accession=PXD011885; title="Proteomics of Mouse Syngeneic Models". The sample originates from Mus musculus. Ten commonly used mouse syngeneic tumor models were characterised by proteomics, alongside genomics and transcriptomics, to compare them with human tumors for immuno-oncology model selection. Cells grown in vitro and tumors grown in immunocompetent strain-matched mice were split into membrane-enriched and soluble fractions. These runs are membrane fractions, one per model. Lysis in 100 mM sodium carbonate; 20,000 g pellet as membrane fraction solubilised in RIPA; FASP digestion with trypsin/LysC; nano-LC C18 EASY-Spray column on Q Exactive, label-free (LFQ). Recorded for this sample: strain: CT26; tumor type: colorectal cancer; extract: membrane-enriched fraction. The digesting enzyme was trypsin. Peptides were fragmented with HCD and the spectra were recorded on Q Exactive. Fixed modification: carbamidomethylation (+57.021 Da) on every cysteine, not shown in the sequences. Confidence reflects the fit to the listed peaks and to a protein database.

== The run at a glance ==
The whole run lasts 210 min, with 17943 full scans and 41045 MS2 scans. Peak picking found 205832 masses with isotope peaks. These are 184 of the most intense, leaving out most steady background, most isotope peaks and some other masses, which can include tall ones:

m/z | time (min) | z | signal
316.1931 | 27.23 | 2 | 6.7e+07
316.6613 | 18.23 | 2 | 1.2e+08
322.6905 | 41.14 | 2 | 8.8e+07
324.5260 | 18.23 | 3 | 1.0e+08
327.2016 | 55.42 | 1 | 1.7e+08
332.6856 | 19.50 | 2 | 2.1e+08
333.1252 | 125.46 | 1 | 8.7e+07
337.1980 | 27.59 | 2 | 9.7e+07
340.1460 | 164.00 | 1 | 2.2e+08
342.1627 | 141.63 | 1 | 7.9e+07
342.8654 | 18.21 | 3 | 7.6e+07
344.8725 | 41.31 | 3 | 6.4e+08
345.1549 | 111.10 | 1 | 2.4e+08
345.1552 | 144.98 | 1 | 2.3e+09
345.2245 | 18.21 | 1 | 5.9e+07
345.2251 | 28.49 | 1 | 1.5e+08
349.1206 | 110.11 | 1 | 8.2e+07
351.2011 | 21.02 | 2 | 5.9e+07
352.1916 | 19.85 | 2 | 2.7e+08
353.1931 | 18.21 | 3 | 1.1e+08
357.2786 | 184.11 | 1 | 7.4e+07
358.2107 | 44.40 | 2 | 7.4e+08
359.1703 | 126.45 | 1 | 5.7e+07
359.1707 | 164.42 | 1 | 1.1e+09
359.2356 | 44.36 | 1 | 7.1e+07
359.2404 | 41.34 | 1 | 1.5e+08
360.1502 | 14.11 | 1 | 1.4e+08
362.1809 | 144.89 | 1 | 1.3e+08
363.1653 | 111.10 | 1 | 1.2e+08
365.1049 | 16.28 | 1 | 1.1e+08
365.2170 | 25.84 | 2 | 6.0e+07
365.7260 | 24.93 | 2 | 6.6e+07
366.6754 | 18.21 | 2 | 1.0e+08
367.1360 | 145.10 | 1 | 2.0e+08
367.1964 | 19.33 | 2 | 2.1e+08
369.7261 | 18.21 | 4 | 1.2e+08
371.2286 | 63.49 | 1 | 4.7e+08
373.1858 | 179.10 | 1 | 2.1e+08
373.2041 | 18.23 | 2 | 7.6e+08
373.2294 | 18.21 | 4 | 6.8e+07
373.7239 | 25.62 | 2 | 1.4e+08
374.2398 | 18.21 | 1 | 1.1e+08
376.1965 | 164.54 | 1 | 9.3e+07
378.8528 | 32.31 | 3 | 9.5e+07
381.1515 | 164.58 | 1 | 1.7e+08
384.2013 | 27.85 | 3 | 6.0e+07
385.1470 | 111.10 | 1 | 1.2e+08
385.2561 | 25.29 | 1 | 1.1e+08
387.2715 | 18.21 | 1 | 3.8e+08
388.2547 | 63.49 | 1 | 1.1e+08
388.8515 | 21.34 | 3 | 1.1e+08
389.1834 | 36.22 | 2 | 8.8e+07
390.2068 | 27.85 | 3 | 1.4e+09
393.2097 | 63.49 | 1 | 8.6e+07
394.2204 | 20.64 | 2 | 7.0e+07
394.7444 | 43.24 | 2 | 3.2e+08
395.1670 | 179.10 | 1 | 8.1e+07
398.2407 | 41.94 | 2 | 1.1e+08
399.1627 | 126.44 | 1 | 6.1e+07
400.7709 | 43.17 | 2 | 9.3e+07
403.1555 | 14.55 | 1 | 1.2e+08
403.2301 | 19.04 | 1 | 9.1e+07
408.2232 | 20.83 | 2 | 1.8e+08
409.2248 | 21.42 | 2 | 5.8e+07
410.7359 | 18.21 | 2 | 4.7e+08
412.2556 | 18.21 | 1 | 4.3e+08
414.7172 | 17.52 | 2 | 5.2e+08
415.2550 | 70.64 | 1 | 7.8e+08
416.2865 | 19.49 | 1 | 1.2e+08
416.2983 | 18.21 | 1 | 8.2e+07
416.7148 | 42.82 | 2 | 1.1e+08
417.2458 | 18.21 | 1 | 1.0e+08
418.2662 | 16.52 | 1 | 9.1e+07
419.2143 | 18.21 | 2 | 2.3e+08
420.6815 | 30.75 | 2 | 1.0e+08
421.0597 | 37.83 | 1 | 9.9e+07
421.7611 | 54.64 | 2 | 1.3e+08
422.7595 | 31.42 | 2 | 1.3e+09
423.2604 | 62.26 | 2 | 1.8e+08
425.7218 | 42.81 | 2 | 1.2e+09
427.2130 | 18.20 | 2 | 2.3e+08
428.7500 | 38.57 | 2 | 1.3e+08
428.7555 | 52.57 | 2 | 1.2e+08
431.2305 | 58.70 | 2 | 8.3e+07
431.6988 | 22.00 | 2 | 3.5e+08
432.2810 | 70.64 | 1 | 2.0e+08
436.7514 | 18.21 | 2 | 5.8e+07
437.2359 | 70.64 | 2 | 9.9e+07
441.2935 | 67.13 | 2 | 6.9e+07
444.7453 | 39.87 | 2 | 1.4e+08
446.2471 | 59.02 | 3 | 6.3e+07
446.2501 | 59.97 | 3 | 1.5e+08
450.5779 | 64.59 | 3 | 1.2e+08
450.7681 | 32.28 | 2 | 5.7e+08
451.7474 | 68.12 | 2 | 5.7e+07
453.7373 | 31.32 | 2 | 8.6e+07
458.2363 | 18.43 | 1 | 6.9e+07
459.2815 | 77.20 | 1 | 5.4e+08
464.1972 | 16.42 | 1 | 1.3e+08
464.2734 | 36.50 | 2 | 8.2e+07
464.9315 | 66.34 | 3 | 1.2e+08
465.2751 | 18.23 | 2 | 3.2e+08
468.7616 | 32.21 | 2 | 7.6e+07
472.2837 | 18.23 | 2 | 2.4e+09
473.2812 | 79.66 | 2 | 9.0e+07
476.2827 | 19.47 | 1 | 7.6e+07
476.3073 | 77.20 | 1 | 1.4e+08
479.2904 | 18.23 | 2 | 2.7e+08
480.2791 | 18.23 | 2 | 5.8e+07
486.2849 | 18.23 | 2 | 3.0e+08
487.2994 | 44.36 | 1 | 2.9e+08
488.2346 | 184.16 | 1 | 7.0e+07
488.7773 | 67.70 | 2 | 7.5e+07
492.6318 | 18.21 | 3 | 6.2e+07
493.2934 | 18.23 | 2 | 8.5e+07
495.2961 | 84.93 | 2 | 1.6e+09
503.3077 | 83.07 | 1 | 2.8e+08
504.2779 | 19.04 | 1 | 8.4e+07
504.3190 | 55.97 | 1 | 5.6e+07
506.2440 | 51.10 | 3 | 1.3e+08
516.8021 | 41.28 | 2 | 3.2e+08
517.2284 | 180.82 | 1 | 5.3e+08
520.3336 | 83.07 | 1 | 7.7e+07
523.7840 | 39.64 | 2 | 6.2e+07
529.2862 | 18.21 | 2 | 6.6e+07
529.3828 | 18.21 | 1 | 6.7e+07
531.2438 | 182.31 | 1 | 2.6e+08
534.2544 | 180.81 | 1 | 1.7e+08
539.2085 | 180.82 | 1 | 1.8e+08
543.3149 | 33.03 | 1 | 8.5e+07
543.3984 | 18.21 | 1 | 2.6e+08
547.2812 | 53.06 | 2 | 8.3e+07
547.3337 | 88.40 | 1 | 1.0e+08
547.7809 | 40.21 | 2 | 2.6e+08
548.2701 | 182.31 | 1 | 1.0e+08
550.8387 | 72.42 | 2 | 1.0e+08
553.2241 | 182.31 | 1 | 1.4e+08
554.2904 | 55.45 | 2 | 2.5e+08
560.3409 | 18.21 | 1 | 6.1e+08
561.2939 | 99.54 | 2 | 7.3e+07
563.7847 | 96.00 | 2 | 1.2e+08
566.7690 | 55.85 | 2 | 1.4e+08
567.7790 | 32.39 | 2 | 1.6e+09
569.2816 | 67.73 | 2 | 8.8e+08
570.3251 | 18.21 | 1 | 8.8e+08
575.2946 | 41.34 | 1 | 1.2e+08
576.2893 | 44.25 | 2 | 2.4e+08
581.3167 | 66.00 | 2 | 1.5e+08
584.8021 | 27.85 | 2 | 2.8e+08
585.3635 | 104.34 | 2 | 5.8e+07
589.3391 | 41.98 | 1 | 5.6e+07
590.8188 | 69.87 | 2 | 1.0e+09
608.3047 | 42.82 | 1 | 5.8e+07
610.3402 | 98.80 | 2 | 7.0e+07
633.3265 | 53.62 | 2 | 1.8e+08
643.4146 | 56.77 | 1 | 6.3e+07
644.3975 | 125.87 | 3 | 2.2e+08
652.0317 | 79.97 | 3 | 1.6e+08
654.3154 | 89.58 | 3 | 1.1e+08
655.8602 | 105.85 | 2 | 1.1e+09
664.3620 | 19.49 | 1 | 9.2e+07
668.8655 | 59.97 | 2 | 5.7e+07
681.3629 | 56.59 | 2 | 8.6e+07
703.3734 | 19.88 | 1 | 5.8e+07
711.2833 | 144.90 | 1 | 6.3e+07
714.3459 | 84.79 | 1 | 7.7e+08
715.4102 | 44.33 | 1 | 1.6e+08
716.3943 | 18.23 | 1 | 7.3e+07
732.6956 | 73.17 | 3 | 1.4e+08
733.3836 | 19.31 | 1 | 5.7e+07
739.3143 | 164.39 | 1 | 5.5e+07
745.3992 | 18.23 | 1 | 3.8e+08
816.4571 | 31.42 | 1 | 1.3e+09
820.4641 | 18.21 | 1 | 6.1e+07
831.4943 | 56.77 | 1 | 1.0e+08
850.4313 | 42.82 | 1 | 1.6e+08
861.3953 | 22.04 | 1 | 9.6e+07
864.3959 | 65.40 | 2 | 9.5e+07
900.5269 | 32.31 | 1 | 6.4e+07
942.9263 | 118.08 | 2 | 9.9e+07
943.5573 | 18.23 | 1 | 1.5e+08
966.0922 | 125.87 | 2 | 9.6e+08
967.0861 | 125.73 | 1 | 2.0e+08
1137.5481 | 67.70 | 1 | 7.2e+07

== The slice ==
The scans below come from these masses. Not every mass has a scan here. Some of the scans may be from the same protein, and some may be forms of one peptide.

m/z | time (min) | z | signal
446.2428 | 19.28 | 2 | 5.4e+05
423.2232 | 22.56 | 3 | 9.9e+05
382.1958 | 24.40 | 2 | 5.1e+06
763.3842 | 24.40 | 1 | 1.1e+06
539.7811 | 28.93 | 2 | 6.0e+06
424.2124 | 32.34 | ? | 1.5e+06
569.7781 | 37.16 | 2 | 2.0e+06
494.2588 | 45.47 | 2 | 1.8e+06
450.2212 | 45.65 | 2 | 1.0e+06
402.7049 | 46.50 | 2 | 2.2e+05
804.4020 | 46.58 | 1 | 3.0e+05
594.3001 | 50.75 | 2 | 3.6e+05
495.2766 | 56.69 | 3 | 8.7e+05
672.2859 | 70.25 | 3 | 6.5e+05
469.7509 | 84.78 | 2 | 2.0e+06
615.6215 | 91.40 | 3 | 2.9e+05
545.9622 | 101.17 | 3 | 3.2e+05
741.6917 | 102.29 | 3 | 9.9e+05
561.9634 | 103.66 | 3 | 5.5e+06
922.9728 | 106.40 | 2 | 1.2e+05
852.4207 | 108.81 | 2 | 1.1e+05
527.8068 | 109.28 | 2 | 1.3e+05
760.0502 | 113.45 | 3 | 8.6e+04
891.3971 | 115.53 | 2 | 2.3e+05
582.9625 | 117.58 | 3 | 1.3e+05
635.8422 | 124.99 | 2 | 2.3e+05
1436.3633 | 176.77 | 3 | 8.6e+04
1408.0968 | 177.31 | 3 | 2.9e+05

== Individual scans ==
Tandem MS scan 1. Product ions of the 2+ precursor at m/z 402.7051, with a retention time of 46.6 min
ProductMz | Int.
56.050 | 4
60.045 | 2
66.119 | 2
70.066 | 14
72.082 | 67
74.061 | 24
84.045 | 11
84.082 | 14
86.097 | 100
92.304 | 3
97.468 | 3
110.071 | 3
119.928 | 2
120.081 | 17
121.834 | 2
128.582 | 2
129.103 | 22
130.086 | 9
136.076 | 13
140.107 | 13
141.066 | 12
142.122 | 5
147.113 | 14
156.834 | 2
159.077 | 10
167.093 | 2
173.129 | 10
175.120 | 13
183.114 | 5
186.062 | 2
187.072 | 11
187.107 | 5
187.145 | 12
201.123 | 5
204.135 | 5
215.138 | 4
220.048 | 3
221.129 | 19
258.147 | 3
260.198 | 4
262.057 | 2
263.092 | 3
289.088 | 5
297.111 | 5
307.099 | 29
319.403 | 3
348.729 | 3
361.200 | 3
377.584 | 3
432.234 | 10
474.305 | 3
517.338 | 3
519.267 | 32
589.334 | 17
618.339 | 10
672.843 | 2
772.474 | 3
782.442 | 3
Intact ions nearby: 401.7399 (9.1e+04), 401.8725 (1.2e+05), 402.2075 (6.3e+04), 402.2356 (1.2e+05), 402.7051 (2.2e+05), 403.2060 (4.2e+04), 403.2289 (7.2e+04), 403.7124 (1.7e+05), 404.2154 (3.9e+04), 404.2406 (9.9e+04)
Peaks accounted for: 175.120: y1; 361.200: y2; 432.234: y3; 519.267: y4; 618.339: y5; 187.072: b2; 159.077: a2; 258.147: a3; 60.045: S immonium; 72.082: V immonium
Match: ADVSAWR
Est. probability: 99%

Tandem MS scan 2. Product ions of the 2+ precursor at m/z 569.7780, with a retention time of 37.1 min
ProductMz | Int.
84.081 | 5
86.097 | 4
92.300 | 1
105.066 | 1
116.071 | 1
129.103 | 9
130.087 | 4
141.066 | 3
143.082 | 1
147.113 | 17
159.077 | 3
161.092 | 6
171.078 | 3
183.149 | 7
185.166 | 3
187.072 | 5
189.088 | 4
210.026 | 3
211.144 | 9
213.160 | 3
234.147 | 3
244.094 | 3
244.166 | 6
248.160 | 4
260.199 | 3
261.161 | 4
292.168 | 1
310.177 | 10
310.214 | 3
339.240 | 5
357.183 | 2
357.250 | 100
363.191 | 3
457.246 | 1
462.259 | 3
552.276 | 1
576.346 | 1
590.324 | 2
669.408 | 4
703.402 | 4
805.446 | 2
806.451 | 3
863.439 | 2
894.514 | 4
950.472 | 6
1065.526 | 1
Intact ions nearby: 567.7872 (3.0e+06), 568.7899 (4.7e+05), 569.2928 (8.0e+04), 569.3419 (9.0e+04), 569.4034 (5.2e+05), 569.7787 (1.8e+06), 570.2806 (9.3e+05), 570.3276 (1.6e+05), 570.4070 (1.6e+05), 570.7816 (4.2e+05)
Peaks accounted for: 147.113: y1; 234.147: y2; 462.259: y4; 590.324: y5; 703.402: y6; 863.439: y7; 950.472: y8; 189.088: b2; 129.103: y1-H2O; 130.087: y1-NH3; 171.078: b2-H2O; 161.092: a2; 357.183: int. QEV; 84.081: K-NH3 immonium; 86.097: L/I immonium
Match: TSSCLQEVSK
Est. probability: 99%

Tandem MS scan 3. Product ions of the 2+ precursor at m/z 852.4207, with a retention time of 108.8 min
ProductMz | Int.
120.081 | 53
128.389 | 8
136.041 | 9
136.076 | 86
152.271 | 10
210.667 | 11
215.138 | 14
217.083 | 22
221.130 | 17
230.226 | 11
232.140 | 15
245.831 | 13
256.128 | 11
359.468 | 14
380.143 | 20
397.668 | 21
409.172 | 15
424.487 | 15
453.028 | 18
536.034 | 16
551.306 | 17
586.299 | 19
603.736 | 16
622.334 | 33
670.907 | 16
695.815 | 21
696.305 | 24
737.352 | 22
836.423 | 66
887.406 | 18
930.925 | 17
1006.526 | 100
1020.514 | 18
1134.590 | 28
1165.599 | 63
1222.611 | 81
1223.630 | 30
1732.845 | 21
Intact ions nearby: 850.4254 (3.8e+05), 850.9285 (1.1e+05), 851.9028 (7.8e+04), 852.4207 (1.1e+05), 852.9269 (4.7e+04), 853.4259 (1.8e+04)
Peaks accounted for: 232.140: y2; 622.334: y6; 737.352: y7; 836.423: y8; 1006.526: y10; 1134.590: y11; 221.130: a2; 120.081: F immonium; 136.076: Y immonium
Match: FTSSFQGIVDAYGVGR
Est. probability: 90%

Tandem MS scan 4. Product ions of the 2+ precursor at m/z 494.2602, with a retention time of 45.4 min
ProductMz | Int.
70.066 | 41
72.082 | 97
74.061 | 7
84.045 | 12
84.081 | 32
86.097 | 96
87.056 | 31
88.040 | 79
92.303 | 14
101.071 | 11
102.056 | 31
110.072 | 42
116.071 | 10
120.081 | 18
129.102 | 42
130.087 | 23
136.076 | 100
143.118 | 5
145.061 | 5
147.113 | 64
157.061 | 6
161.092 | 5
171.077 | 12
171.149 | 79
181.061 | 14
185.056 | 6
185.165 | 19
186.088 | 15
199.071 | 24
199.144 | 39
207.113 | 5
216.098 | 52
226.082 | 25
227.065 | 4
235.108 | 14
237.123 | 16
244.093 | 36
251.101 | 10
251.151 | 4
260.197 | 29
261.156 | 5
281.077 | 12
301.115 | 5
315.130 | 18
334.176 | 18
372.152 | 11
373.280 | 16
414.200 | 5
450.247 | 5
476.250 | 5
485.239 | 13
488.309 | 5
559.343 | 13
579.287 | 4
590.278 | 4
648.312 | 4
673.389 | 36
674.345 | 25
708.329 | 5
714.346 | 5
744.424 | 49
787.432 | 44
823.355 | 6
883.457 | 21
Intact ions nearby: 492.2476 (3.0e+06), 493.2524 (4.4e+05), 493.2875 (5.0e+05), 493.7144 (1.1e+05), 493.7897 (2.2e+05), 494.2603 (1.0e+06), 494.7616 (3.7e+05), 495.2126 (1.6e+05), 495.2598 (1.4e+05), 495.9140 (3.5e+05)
Peaks accounted for: 147.113: y1; 260.197: y2; 373.280: y3; 488.309: y4; 559.343: y5; 673.389: y6; 744.424: y7; 244.093: b2; 315.130: b3; 129.102: y1-H2O; 130.087: y1-NH3; 226.082: b2-H2O; 227.065: b2-NH3; 87.056: a1; 216.098: a2; 301.115: int. NAD; 372.152: int. ANAD; 414.200: int. NADI; 84.045: E-H2O immonium; 84.081: K-NH3 immonium; 86.097: L/I immonium; 88.040: D immonium; 102.056: E immonium
Match: NEANADILK
Est. probability: 99%

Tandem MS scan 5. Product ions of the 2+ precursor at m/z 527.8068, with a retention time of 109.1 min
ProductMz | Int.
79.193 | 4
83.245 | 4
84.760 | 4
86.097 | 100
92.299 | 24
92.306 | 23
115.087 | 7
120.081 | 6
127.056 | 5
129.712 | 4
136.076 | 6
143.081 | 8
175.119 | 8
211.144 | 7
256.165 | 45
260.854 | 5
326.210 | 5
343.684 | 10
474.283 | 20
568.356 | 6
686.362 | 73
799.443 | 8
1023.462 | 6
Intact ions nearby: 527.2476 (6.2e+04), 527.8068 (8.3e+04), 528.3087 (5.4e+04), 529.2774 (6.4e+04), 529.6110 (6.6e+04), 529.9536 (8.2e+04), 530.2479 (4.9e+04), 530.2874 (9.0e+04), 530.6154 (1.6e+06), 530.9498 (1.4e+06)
Peaks accounted for: 175.119: y1; 474.283: y3; 686.362: y5; 343.684: y5²⁺; 799.443: y6; 143.081: b2; 256.165: b3; 115.087: a2; 211.144: int. LP; 86.097: L/I immonium
Match: AALLPDWLR
Est. probability: 99%

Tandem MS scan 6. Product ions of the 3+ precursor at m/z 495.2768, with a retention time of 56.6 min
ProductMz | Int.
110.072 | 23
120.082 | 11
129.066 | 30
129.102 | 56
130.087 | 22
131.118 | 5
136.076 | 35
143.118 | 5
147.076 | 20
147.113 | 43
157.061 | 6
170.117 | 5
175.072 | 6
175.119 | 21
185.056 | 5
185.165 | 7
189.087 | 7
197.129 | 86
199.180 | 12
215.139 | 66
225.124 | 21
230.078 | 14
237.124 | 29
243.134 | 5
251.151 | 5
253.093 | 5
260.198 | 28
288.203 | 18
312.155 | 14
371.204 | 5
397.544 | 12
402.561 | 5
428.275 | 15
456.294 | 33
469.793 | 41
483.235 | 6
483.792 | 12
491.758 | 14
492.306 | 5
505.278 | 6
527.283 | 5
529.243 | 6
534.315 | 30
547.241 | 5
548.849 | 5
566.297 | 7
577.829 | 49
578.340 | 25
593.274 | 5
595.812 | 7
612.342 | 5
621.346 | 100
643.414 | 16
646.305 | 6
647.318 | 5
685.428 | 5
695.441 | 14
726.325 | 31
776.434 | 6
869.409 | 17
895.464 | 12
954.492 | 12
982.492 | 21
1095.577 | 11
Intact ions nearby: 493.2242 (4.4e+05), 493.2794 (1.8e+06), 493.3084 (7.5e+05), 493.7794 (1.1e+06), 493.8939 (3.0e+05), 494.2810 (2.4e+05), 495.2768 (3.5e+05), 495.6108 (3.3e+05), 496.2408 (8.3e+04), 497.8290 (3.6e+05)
Peaks accounted for: 147.113: y1; 260.198: y2; 695.441: y6; 469.793: y8²⁺; 534.315: y9²⁺; 577.829: y10²⁺; 621.346: y11²⁺; 243.134: b2; 129.102: y1-H2O; 130.087: y1-NH3; 612.342: y11-H2O²⁺; 225.124: b2-H2O; 312.155: b3-H2O; 483.235: b9-H2O²⁺; 215.139: a2
Match: EISSESRPPQILK
Est. probability: 99%

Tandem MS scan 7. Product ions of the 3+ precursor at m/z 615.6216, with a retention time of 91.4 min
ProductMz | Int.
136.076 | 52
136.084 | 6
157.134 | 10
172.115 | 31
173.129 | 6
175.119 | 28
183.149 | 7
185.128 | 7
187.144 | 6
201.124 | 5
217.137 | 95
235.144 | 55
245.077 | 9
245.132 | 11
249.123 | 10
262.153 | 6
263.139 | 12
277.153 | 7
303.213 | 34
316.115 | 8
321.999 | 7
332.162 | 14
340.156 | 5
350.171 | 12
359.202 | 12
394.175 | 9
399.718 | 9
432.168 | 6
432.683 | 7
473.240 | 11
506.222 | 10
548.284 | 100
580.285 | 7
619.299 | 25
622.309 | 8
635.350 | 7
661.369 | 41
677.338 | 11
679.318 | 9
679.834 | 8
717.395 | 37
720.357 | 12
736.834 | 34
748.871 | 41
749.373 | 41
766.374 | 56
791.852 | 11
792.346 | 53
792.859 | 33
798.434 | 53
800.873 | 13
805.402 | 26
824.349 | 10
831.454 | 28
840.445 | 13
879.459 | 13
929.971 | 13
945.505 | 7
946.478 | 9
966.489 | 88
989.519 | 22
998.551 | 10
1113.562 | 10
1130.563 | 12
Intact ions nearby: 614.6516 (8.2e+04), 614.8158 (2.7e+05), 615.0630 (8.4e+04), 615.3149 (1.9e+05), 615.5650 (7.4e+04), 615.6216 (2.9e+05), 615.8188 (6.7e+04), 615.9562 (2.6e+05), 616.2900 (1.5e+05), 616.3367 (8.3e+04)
Peaks accounted for: 175.119: y1; 548.284: y4; 661.369: y5; 798.434: y6; 399.718: y6²⁺; 998.551: y8; 1113.562: y9; 679.318: y11²⁺; 736.834: y12²⁺; 800.873: y13²⁺; 245.132: b2; 791.852: y13-H2O²⁺; 792.346: y13-NH3²⁺; 217.137: a2
Match: MLQDDEDTVHLPFER
Est. probability: 99%
Probably co-isolated: VYSLFLDESR, charge 2, m/z 614.82; its peaks: 262.153: y2; 263.139: b2; 350.171: b3; 506.222: y4; 766.374: y6; 879.459: y7; 966.489: y8

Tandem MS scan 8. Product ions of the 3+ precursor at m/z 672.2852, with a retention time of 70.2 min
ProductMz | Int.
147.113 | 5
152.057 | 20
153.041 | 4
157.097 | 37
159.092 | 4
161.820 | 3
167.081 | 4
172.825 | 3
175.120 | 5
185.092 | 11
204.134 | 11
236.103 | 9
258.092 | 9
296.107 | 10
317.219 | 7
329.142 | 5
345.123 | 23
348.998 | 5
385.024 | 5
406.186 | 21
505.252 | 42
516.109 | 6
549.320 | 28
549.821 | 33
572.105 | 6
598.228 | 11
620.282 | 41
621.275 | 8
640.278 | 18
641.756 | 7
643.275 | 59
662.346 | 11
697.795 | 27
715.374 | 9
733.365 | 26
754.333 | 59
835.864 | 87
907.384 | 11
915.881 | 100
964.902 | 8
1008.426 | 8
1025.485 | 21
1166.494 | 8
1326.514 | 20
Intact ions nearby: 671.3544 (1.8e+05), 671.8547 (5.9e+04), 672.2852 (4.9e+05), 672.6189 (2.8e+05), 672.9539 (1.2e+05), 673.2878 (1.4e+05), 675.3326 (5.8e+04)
Peaks accounted for: 175.120: y1; 406.186: y3; 505.252: y4; 620.282: y5; 733.365: y6; 1008.426: y8; 640.278: y10²⁺; 697.795: y11²⁺; 754.333: y12²⁺; 835.864: y13²⁺; 915.881: y14²⁺; 643.275: y15³⁺; 185.092: b2; 345.123: b3; 621.275: b5; 167.081: b2-H2O; 157.097: a2; 258.092: int. PC
Match: SPCYIDRDCDLDVACR
Est. probability: 99%

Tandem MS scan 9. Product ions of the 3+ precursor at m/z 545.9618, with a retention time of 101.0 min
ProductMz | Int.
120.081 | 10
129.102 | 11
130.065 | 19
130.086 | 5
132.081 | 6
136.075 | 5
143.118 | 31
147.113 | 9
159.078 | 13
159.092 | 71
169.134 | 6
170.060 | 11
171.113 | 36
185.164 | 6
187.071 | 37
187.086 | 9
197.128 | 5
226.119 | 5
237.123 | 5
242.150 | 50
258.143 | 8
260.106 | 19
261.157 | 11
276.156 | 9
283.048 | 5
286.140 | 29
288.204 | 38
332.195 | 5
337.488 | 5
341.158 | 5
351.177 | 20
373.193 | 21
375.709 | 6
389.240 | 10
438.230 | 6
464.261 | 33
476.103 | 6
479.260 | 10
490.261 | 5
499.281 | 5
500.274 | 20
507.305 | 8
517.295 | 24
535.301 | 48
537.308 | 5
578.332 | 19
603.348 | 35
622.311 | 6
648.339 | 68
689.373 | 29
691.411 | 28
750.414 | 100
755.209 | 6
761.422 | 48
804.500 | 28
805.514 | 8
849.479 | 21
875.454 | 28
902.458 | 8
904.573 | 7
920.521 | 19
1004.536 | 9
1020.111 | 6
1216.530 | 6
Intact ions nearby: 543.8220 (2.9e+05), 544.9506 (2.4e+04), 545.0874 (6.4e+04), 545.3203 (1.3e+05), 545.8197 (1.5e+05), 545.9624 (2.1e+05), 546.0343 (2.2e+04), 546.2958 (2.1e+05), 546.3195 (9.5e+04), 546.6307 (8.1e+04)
Peaks accounted for: 147.113: y1; 276.156: y2; 389.240: y3; 517.295: y4; 648.339: y5; 761.422: y6; 351.177: b3; 464.261: b4; 535.301: b5; 689.373: b7; 875.454: b8; 438.230: b8²⁺; 129.102: y1-H2O; 130.086: y1-NH3; 258.143: y2-H2O; 500.274: y4-NH3; 507.305: a5; 226.119: int. APG; 341.158: int. PGW; 373.193: int. LMQ; 159.092: W immonium
Match: NVHLAPGWLMQLEK
Est. probability: 99%
Probably co-isolated: DAVLLVFANK, charge 2, m/z 545.32; its peaks: 187.071: b2; 261.157: y2; 286.140: b3; 332.195: y3; 479.260: y4; 578.332: y5; 691.411: y6; 804.500: y7

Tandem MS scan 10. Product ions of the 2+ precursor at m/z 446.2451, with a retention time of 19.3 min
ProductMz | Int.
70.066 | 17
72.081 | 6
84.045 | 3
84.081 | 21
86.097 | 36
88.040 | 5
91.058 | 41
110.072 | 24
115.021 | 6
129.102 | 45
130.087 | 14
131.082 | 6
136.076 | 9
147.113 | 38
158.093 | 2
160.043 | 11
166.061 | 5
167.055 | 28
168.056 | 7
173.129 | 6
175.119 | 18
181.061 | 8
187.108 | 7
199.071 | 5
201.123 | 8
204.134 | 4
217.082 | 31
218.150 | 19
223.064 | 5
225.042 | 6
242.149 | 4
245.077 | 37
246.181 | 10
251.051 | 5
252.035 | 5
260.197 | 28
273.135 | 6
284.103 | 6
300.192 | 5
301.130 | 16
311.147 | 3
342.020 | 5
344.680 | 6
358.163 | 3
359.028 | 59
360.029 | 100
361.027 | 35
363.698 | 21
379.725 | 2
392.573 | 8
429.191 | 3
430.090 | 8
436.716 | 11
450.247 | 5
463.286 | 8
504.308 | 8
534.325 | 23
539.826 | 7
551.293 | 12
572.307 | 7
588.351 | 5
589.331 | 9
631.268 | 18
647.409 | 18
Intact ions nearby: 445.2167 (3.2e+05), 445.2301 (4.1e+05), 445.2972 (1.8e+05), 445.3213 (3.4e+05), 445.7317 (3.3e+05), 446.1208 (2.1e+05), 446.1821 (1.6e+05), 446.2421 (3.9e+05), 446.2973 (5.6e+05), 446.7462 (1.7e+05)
Peaks accounted for: 147.113: y1; 463.286: y4; 534.325: y5; 647.409: y6; 245.077: b2; 358.163: b3; 129.102: y1-H2O; 130.087: y1-NH3; 379.725: y7-H2O²⁺; 88.040: a1; 217.082: a2; 84.045: E-H2O immonium; 84.081: K-NH3 immonium; 86.097: L/I immonium
Match: DELASTKK
Est. probability: 99%

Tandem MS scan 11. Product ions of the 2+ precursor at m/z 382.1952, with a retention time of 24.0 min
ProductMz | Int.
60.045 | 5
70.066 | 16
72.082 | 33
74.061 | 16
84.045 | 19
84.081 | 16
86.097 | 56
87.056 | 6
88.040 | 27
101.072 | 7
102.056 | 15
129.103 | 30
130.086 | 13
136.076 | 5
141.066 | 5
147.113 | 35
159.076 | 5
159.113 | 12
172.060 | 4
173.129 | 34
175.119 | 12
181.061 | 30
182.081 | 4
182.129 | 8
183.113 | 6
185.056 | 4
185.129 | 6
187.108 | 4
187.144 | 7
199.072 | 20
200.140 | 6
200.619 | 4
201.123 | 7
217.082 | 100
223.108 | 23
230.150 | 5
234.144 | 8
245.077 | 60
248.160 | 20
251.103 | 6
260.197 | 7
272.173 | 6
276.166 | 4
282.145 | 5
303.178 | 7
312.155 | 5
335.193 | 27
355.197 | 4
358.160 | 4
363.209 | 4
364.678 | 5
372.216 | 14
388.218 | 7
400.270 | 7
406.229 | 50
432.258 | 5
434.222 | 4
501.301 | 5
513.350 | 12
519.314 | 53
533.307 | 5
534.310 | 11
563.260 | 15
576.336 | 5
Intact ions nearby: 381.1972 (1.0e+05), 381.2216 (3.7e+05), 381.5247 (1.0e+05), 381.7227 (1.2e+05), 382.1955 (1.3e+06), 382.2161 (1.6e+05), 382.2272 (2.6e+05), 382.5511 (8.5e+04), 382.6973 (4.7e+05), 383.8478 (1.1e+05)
Against scan 10, the neutral mass is about 128.10 Da lighter. Recurring here: that scan's b2, b3 and y1. Shifted by that mass: that scan's y4 to 335.193 (y3 here), y5 to 406.229 (y4 here), y6 to 519.314 (y5 here).
Peaks accounted for: 147.113: y1; 248.160: y2; 335.193: y3; 406.229: y4; 519.314: y5; 245.077: b2; 358.160: b3; 129.103: y1-H2O; 130.086: y1-NH3; 230.150: y2-H2O; 388.218: y4-H2O; 501.301: y5-H2O; 88.040: a1; 217.082: a2; 141.066: int. AS-H2O; 159.076: int. AS; 185.129: int. LA; 60.045: S immonium; 74.061: T immonium; 84.045: E-H2O immonium; 84.081: K-NH3 immonium; 86.097: L/I immonium; 102.056: E immonium
Match: DELASTK
Est. probability: 99%

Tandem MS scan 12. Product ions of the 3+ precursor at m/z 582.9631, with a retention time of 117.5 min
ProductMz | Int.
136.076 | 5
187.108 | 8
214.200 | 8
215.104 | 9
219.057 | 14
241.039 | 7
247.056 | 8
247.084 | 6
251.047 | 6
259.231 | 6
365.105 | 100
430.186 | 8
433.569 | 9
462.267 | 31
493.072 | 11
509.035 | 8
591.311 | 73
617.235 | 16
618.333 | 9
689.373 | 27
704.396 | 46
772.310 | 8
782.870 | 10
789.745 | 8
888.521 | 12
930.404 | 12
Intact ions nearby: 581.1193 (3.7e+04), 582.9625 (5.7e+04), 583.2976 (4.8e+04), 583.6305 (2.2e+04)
Peaks accounted for: 462.267: y4; 591.311: y5; 704.396: y6; 888.521: y8; 617.235: b5; 930.404: b8
Match: ACQEQIEALLESSLR
Est. probability: 90%

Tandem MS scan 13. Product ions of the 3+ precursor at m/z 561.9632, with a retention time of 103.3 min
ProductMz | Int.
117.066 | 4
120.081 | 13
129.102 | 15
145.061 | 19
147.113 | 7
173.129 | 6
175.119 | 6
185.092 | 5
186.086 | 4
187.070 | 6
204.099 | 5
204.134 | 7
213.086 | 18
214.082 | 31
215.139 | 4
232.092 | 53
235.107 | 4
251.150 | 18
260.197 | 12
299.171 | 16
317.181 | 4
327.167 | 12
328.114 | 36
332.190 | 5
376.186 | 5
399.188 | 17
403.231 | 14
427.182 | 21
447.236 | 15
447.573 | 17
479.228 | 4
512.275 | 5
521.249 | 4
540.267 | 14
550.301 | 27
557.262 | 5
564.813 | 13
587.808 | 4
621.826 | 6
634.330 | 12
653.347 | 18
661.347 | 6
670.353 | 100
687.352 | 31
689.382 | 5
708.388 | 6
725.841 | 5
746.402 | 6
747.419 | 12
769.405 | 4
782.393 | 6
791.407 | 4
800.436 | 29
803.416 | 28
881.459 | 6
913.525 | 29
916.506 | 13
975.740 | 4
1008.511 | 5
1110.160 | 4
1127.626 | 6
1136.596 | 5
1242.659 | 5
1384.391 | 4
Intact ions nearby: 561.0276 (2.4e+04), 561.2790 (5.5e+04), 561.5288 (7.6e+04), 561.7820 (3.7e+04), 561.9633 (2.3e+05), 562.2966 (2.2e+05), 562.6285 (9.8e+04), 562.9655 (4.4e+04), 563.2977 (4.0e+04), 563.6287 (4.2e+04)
Peaks accounted for: nothing assigned
Match: none found

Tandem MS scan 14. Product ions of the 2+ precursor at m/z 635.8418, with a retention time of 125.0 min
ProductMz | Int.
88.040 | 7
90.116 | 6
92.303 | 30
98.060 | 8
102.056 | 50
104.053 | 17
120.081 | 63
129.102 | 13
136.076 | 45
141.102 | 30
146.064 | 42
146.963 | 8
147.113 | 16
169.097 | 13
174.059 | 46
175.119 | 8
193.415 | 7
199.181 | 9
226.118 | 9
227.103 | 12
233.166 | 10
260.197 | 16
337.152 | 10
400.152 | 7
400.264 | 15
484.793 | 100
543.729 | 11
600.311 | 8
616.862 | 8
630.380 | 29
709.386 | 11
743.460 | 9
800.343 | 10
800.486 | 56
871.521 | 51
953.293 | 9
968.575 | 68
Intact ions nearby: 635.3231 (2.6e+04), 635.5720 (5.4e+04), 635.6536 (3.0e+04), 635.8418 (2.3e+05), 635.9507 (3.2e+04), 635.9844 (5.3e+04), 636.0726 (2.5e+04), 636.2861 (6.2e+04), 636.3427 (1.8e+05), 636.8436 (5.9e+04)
Peaks accounted for: 147.113: y1; 260.197: y2; 630.380: y5; 743.460: y6; 800.486: y7; 871.521: y8; 968.575: y9; 484.793: y9²⁺; 174.059: b1; 400.152: b3; 129.102: y1-H2O; 146.064: a1; 141.102: int. PA-CO; 169.097: int. PA; 226.118: int. PAG; 227.103: int. EP; 102.056: E immonium; 104.053: M immonium
Match: [+42.0106]-MEPAGLEQILK
Est. probability: 99%

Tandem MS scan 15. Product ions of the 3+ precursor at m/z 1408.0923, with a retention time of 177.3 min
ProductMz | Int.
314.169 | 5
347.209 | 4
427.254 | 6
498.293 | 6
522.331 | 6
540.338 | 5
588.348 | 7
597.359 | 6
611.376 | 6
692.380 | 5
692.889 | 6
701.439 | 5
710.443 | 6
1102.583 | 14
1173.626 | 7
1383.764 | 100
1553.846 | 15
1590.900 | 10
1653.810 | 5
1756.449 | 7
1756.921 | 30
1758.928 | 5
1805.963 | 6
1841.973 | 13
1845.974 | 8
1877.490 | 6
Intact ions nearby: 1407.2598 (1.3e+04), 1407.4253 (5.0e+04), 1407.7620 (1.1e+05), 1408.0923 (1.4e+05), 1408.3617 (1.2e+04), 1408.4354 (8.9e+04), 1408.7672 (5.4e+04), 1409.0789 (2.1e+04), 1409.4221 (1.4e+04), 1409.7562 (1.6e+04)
Peaks accounted for: nothing assigned
Match: unassigned

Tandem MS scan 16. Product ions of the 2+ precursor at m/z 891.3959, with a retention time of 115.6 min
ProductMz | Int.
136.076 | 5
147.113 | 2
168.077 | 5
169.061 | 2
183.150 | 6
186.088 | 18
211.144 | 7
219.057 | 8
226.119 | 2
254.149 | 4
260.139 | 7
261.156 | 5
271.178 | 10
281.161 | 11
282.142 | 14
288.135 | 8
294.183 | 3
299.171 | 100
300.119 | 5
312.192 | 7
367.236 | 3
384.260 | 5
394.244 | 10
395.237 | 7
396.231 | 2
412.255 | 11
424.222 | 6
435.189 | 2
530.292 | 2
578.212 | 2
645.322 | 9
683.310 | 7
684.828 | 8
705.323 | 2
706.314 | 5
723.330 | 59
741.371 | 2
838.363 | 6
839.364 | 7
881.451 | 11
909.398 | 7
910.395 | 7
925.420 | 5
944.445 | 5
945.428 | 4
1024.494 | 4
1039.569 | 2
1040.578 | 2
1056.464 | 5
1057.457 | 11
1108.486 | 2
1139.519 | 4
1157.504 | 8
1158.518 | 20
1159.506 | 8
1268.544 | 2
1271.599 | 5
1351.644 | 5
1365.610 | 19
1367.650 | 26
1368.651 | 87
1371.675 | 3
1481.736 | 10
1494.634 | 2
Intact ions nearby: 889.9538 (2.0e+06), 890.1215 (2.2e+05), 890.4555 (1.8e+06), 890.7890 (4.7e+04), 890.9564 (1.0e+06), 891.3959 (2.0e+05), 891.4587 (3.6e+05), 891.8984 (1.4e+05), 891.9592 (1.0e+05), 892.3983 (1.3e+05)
Peaks accounted for: 925.420: y7; 1024.494: y8; 1139.519: y9; 1268.544: y10; 1365.610: y11; 683.310: y11²⁺; 288.135: b2; 839.364: b7-H2O; 260.139: a2
Match: TWEPEDVCSFLENR
Est. probability: 90%
Probably co-isolated: QGLLPLTFADPSDYNK, charge 2, m/z 889.95; its peaks: 147.113: y1; 186.088: b2; 261.156: y2; 299.171: b3; 412.255: b4; 424.222: y3; 723.330: y6; 838.363: y7; 909.398: y8; 1056.464: y9; 1157.504: y10; 1367.650: y12

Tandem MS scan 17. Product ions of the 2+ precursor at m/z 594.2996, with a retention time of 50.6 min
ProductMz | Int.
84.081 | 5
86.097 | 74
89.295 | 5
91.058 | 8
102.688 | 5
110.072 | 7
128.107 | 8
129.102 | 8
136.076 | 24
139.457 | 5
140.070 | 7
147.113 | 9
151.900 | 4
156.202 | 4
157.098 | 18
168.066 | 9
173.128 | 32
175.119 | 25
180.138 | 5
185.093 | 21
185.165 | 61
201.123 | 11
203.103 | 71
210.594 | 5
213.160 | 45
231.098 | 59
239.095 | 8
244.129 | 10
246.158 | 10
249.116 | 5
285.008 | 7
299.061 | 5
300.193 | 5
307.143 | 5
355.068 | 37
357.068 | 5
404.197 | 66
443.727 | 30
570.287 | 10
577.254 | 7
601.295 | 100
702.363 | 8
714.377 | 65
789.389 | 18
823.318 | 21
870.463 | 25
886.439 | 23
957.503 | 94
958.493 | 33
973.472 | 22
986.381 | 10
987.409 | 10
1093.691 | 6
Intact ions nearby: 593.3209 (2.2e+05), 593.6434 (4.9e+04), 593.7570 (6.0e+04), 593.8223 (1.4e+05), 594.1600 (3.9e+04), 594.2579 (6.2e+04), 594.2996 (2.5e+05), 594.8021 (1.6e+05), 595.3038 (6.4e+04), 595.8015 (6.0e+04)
Peaks accounted for: 175.119: y1; 246.158: y2; 601.295: y5; 714.377: y6; 870.463: y8; 957.503: y9; 231.098: b2; 203.103: a2; 129.102: int. GV-CO; 157.098: int. GV; 185.165: int. VL-CO; 213.160: int. VL; 244.129: int. SGV; 86.097: L/I immonium
Match: TESGVLPEEAR
Est. probability: 99%

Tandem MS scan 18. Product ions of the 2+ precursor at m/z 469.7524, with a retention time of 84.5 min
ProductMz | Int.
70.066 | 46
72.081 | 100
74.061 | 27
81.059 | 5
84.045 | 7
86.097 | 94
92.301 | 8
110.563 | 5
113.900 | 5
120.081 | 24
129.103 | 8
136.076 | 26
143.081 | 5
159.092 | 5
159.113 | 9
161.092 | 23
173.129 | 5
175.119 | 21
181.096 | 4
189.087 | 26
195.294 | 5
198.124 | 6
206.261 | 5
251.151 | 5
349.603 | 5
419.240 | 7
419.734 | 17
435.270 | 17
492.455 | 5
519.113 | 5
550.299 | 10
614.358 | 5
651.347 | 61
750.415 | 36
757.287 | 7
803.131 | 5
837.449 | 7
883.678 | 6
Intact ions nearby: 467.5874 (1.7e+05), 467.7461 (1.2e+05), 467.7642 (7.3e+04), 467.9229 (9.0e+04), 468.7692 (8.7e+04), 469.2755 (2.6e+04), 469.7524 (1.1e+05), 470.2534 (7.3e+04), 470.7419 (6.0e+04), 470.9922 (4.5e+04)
Peaks accounted for: 175.119: y1; 435.270: y3; 550.299: y4; 651.347: y5; 750.415: y6; 837.449: y7; 189.087: b2; 74.061: a1; 161.092: a2; 72.081: V immonium; 86.097: L/I immonium; 120.081: F immonium
Match: TSVTDFLR
Est. probability: 99%

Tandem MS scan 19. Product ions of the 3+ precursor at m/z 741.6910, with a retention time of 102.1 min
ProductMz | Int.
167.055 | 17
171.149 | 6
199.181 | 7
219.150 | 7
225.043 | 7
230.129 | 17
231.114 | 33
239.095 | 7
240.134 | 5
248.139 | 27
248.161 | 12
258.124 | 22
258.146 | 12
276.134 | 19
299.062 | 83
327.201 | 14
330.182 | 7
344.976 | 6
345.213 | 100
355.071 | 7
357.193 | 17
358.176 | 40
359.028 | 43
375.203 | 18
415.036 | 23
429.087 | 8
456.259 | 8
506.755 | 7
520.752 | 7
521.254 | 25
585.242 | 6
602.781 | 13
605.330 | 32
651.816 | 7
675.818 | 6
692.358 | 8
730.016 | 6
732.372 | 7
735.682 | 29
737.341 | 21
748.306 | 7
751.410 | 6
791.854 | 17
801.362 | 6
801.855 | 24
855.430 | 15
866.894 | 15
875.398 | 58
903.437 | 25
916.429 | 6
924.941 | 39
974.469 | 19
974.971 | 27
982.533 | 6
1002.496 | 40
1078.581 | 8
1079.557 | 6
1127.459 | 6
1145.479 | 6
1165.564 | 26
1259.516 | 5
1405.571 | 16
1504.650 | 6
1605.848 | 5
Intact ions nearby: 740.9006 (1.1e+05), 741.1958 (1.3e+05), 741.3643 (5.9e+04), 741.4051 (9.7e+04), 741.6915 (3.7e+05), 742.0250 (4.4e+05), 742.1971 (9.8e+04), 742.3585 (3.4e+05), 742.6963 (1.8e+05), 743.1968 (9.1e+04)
Peaks accounted for: 248.161: y2; 345.213: y3; 605.330: y5; 692.358: y6; 855.430: y7; 1002.496: y8; 1165.564: y9; 651.816: y10²⁺; 737.341: y12²⁺; 801.855: y13²⁺; 875.398: y14²⁺; 924.941: y15²⁺; 974.469: y16²⁺; 276.134: b2; 375.203: b3; 327.201: y3-H2O; 866.894: y14-NH3²⁺; 916.429: y15-NH3²⁺; 258.124: b2-H2O; 357.193: b3-H2O; 358.176: b3-NH3; 456.259: b4-H2O; 732.372: b6-H2O; 903.437: b8-H2O; 520.752: b9-H2O²⁺; 602.781: b10-NH3²⁺; 675.818: b11-H2O²⁺; 801.362: b13-NH3²⁺; 248.139: a2; 735.682: precursor-H2O³⁺; 974.971: y16²⁺ isotope
Match: QFVVFEGNHYFYSPYPTK
Est. probability: 99%

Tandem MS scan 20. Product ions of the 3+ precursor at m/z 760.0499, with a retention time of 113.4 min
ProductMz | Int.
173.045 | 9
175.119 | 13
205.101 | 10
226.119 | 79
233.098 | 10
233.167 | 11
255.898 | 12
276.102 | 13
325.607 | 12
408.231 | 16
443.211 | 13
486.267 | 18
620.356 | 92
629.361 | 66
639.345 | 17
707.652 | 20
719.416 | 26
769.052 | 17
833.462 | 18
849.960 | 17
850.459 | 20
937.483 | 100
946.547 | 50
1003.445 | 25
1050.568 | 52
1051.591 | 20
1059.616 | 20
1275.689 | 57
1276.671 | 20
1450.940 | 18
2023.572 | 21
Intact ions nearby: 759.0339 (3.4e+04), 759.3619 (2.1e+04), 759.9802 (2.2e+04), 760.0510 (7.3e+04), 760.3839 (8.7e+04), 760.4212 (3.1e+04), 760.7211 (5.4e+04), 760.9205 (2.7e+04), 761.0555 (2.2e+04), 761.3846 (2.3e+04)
Peaks accounted for: 175.119: y1; 620.356: y5; 719.416: y6; 850.459: y7; 937.483: y8; 1050.568: y9; 1275.689: y11; 276.102: b2; 1003.445: b10; 226.119: int. PQ
Match: M[+15.9949]QAQATVEGAPQLSMVGLFQR
Est. probability: 90%

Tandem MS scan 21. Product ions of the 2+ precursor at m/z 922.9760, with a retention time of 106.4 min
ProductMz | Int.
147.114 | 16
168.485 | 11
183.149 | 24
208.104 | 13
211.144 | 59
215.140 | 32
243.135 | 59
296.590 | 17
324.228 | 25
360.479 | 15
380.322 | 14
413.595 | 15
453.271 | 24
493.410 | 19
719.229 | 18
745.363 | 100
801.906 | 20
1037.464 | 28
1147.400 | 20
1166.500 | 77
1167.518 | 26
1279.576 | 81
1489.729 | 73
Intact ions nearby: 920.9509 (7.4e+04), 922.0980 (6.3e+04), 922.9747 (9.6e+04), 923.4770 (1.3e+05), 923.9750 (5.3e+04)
Peaks accounted for: 147.114: y1; 1037.464: y9; 1166.500: y10; 1279.576: y11; 1489.729: y13; 745.363: y13²⁺; 801.906: y14²⁺; 243.135: b2; 453.271: b4; 215.140: a2; 183.149: int. LP-CO; 211.144: int. LP; 324.228: int. ILP
Match: EILPLIEDSSNCDIVK
Est. probability: 90%

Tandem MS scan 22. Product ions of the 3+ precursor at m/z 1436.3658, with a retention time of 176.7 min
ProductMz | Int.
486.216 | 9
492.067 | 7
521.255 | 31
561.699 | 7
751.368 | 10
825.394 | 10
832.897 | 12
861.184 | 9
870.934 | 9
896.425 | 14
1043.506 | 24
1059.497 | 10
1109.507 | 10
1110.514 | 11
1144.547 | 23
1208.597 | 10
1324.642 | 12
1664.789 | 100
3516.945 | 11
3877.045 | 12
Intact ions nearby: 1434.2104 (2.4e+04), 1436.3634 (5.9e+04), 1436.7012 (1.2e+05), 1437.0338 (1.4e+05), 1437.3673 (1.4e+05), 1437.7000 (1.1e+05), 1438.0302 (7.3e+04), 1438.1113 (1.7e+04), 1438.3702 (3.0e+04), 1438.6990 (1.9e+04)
Peaks accounted for: 521.255: y5; 751.368: y7; 1109.507: y11; 1208.597: y12; 1664.789: y16; 832.897: y16²⁺; 486.216: b4; 825.394: b7; 896.425: b8; 1043.506: b9; 1144.547: b10; 1110.514: y11 isotope
Match: VQEEPELAFTLGDCDVIQALDLSVPLMDVGETAMVTADSK
Est. probability: 90%

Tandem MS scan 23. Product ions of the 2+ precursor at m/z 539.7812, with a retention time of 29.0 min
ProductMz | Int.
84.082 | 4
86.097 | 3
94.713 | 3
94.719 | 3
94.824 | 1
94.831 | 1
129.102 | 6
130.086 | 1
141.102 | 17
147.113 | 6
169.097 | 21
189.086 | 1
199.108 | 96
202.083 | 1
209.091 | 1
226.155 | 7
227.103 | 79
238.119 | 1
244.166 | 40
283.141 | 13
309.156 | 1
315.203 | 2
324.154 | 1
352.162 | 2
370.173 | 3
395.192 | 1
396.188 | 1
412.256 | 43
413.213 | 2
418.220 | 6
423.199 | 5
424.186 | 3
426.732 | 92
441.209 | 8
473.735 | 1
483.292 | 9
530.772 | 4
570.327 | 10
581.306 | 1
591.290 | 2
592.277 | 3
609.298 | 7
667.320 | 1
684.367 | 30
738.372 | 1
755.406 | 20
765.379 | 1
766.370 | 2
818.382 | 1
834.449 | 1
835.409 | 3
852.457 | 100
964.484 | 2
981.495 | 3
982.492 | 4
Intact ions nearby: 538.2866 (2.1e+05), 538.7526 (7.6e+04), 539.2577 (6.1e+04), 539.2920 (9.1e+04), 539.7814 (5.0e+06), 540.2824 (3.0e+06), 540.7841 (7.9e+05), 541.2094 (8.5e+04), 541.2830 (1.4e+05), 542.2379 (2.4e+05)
Peaks accounted for: 147.113: y1; 244.166: y2; 315.203: y3; 412.256: y4; 483.292: y5; 570.327: y6; 684.367: y7; 755.406: y8; 852.457: y9; 426.732: y9²⁺; 981.495: y10; 227.103: b2; 324.154: b3; 395.192: b4; 129.102: y1-H2O; 130.086: y1-NH3; 226.155: y2-H2O; 738.372: y8-NH3; 834.449: y9-H2O; 418.220: y9-NH3²⁺; 209.091: b2-H2O; 199.108: a2; 530.772: precursor-H2O²⁺; 141.102: int. PA-CO; 169.097: int. PA; 202.083: int. NS; 283.141: int. PAN; 370.173: int. PANS; 441.209: int. PANSA; 84.082: K-NH3 immonium; 982.492: y10 isotope
Match: PEPANSAPAPK
Est. probability: 75%
Close rivals: other, 25%

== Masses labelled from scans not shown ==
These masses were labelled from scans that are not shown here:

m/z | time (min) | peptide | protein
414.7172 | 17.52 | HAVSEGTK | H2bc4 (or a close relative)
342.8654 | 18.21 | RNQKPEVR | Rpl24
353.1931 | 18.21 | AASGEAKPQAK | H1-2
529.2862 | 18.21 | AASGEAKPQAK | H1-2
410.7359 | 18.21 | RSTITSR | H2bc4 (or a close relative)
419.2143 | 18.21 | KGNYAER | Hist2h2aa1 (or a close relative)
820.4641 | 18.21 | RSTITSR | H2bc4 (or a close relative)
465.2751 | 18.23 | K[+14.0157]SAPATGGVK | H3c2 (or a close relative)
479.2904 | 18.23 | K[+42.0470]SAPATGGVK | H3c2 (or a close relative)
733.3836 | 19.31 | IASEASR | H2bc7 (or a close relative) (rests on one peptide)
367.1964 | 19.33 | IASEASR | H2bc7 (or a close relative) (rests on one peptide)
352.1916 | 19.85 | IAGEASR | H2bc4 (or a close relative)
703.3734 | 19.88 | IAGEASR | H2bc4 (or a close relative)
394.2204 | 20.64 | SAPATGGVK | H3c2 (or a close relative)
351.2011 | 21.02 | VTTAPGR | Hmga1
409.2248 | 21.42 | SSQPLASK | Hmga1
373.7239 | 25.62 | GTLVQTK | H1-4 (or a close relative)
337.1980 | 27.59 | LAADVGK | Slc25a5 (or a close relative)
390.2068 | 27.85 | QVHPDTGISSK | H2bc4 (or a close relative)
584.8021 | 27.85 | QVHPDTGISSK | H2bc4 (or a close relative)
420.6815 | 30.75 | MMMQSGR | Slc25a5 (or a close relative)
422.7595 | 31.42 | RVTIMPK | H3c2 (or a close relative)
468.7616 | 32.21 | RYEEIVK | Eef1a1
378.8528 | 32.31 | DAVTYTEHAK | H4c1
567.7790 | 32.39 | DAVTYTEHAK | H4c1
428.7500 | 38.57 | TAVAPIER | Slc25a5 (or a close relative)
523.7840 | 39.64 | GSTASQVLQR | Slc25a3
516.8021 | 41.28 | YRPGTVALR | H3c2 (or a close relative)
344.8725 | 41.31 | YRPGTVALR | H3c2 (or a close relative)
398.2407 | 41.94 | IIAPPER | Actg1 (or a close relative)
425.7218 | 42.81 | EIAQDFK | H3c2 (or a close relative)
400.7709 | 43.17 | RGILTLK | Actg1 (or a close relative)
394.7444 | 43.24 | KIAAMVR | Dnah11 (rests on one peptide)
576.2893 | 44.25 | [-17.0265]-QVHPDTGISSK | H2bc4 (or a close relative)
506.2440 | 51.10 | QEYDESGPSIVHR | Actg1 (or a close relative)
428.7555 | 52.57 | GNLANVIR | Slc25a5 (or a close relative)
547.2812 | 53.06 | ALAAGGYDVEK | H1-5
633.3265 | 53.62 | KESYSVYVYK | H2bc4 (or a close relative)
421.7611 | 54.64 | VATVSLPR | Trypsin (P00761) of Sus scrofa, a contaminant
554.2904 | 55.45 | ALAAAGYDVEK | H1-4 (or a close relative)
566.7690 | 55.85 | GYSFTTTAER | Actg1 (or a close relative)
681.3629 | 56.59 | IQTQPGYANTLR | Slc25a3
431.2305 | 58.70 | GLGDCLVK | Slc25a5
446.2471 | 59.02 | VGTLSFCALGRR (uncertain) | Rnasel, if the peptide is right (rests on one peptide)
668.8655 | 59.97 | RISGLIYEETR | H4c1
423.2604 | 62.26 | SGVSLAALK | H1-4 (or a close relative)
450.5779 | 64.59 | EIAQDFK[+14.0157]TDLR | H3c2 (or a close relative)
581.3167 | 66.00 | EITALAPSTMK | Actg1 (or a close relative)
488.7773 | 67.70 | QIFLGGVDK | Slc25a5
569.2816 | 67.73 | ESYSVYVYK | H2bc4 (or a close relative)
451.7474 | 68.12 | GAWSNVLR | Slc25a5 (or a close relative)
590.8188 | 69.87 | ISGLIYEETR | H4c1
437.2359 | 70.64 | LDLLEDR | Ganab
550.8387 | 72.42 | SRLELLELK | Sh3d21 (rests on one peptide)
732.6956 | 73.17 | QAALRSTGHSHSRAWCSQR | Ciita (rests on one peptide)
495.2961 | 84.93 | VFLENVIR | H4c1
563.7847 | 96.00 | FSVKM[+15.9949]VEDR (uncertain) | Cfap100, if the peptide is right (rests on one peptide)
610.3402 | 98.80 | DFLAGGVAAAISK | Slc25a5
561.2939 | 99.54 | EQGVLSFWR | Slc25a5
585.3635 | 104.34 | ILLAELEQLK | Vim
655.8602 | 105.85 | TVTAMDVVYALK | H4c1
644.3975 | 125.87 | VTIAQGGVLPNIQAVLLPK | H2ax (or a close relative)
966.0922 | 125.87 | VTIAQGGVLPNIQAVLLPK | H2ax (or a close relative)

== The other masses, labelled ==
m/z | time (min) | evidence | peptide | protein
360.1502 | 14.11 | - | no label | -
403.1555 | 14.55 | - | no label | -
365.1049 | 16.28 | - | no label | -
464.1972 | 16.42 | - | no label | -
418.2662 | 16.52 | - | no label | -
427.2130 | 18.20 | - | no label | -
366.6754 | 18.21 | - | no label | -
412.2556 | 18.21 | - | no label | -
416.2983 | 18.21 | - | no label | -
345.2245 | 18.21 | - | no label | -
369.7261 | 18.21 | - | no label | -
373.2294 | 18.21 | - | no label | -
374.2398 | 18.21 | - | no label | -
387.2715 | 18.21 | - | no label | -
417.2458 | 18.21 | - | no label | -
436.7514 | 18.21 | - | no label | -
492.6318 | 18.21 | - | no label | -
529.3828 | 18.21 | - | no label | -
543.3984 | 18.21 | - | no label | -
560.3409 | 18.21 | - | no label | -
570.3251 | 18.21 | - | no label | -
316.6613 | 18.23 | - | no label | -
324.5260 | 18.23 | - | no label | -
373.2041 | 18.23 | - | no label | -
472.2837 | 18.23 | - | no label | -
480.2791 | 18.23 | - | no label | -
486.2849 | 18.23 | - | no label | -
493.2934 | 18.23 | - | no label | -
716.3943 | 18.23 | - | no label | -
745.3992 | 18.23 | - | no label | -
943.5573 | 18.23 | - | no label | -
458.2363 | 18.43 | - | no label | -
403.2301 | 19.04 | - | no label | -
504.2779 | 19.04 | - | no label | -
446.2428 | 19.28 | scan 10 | DELASTKK | Bcap31
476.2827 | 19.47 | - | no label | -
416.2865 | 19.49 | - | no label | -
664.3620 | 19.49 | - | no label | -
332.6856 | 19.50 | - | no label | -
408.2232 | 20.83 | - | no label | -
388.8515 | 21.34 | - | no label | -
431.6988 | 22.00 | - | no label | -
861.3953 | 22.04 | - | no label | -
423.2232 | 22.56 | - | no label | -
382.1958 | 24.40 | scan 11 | DELASTK | Bcap31
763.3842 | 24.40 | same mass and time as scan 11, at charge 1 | DELASTK | Bcap31
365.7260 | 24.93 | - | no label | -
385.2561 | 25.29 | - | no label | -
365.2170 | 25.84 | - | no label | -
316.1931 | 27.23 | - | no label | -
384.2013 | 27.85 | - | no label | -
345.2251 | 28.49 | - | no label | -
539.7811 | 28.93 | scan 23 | PEPANSAPAPK (uncertain) | -
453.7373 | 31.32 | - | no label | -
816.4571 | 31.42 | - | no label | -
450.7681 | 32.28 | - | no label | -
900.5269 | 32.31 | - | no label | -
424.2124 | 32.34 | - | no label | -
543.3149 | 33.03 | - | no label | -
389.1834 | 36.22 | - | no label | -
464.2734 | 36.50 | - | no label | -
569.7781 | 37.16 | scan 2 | TSSCLQEVSK | Samhd1
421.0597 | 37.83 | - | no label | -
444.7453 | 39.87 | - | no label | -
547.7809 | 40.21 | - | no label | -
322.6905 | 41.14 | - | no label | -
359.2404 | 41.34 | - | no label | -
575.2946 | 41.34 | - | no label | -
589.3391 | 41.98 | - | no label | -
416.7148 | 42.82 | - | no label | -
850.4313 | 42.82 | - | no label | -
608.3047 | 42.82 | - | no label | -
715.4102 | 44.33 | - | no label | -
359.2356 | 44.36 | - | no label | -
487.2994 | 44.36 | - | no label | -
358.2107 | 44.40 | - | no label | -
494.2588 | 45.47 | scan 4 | NEANADILK | Rell1
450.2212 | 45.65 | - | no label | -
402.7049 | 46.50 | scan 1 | ADVSAWR | Ddx24
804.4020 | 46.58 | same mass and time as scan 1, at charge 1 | ADVSAWR | Ddx24
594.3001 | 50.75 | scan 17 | TESGVLPEEAR | Ddx24
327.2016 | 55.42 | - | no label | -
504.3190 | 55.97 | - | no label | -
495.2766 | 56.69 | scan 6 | EISSESRPPQILK | Tmtc3
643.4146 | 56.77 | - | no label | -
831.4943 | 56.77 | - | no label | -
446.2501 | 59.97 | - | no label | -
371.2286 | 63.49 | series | probably a PEG-type polymer or detergent, in a series 44.026 Da apart in neutral mass | -
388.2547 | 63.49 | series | probably a PEG-type polymer or detergent, in a series 44.026 Da apart in neutral mass | -
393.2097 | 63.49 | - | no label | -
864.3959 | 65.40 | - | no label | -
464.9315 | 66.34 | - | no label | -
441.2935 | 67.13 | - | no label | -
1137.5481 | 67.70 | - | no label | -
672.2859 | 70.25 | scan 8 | SPCYIDRDCDLDVACR | Aldh3a2
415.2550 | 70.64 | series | probably a PEG-type polymer or detergent, in a series 44.026 Da apart in neutral mass | -
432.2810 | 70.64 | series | probably a PEG-type polymer or detergent, in a series 44.026 Da apart in neutral mass | -
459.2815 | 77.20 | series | probably a PEG-type polymer or detergent, in a series 44.026 Da apart in neutral mass | -
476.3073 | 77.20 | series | probably a PEG-type polymer or detergent, in a series 44.026 Da apart in neutral mass | -
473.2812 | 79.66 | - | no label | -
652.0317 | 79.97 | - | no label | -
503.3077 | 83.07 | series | probably a PEG-type polymer or detergent, in a series 44.026 Da apart in neutral mass | -
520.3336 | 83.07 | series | probably a PEG-type polymer or detergent, in a series 44.026 Da apart in neutral mass | -
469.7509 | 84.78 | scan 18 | TSVTDFLR | Ftsj3
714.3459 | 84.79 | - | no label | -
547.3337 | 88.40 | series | probably a PEG-type polymer or detergent, in a series 44.026 Da apart in neutral mass | -
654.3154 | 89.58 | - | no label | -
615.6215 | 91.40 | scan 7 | MLQDDEDTVHLPFER | Slc4a7
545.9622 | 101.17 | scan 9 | NVHLAPGWLMQLEK | Dync1h1
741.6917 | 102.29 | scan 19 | QFVVFEGNHYFYSPYPTK | Rpn1
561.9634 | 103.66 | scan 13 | no label | -
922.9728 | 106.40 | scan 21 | EILPLIEDSSNCDIVK | Zdhhc13
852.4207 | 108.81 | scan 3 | FTSSFQGIVDAYGVGR | Tcirg1
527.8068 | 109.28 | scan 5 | AALLPDWLR | Trpm7
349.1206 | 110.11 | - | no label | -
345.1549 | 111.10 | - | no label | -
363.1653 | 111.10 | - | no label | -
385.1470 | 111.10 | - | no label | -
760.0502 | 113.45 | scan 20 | M[+15.9949]QAQATVEGAPQLSMVGLFQR | Slc25a24
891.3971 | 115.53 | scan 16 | TWEPEDVCSFLENR | Samhd1
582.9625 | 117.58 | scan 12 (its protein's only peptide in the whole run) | ACQEQIEALLESSLR | Ccnd1 (rests on one peptide)
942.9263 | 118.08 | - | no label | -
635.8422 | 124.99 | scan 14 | [+42.0106]-MEPAGLEQILK | Ipo4
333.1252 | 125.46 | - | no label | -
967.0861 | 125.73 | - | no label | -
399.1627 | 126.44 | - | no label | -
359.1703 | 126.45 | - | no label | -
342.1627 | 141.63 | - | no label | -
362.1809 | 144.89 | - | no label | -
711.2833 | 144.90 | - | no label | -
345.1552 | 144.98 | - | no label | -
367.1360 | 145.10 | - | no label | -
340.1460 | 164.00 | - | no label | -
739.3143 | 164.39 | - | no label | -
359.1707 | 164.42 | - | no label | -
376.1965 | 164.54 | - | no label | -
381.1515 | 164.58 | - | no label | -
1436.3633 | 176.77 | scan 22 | VQEEPELAFTLGDCDVIQALDLSVPLMDVGETAMVTADSK | Fkbp8
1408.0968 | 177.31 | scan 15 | no label | -
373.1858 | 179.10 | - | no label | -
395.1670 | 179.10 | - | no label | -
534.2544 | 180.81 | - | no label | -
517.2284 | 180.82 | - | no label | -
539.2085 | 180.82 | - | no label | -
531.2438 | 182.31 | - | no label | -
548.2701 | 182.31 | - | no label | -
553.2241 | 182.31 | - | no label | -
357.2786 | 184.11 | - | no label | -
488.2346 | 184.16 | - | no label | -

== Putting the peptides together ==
- Scans 1 and 17: 2 peptides of ATP-dependent RNA helicase DDX24 (Ddx24, Q9ESV0). These scans cover residues 190-196 and 294-304 of its 857 residues.
- Scans 2 and 16: 2 peptides of Deoxynucleoside triphosphate triphosphohydrolase SAMHD1 (Samhd1, Q60710). These scans cover residues 76-89 and 642-651 of its 658 residues.
- Scans 10 and 11: 2 peptides of B-cell receptor-associated protein 31 (Bcap31, Q61335). These scans cover residues 192-199 of its 245 residues.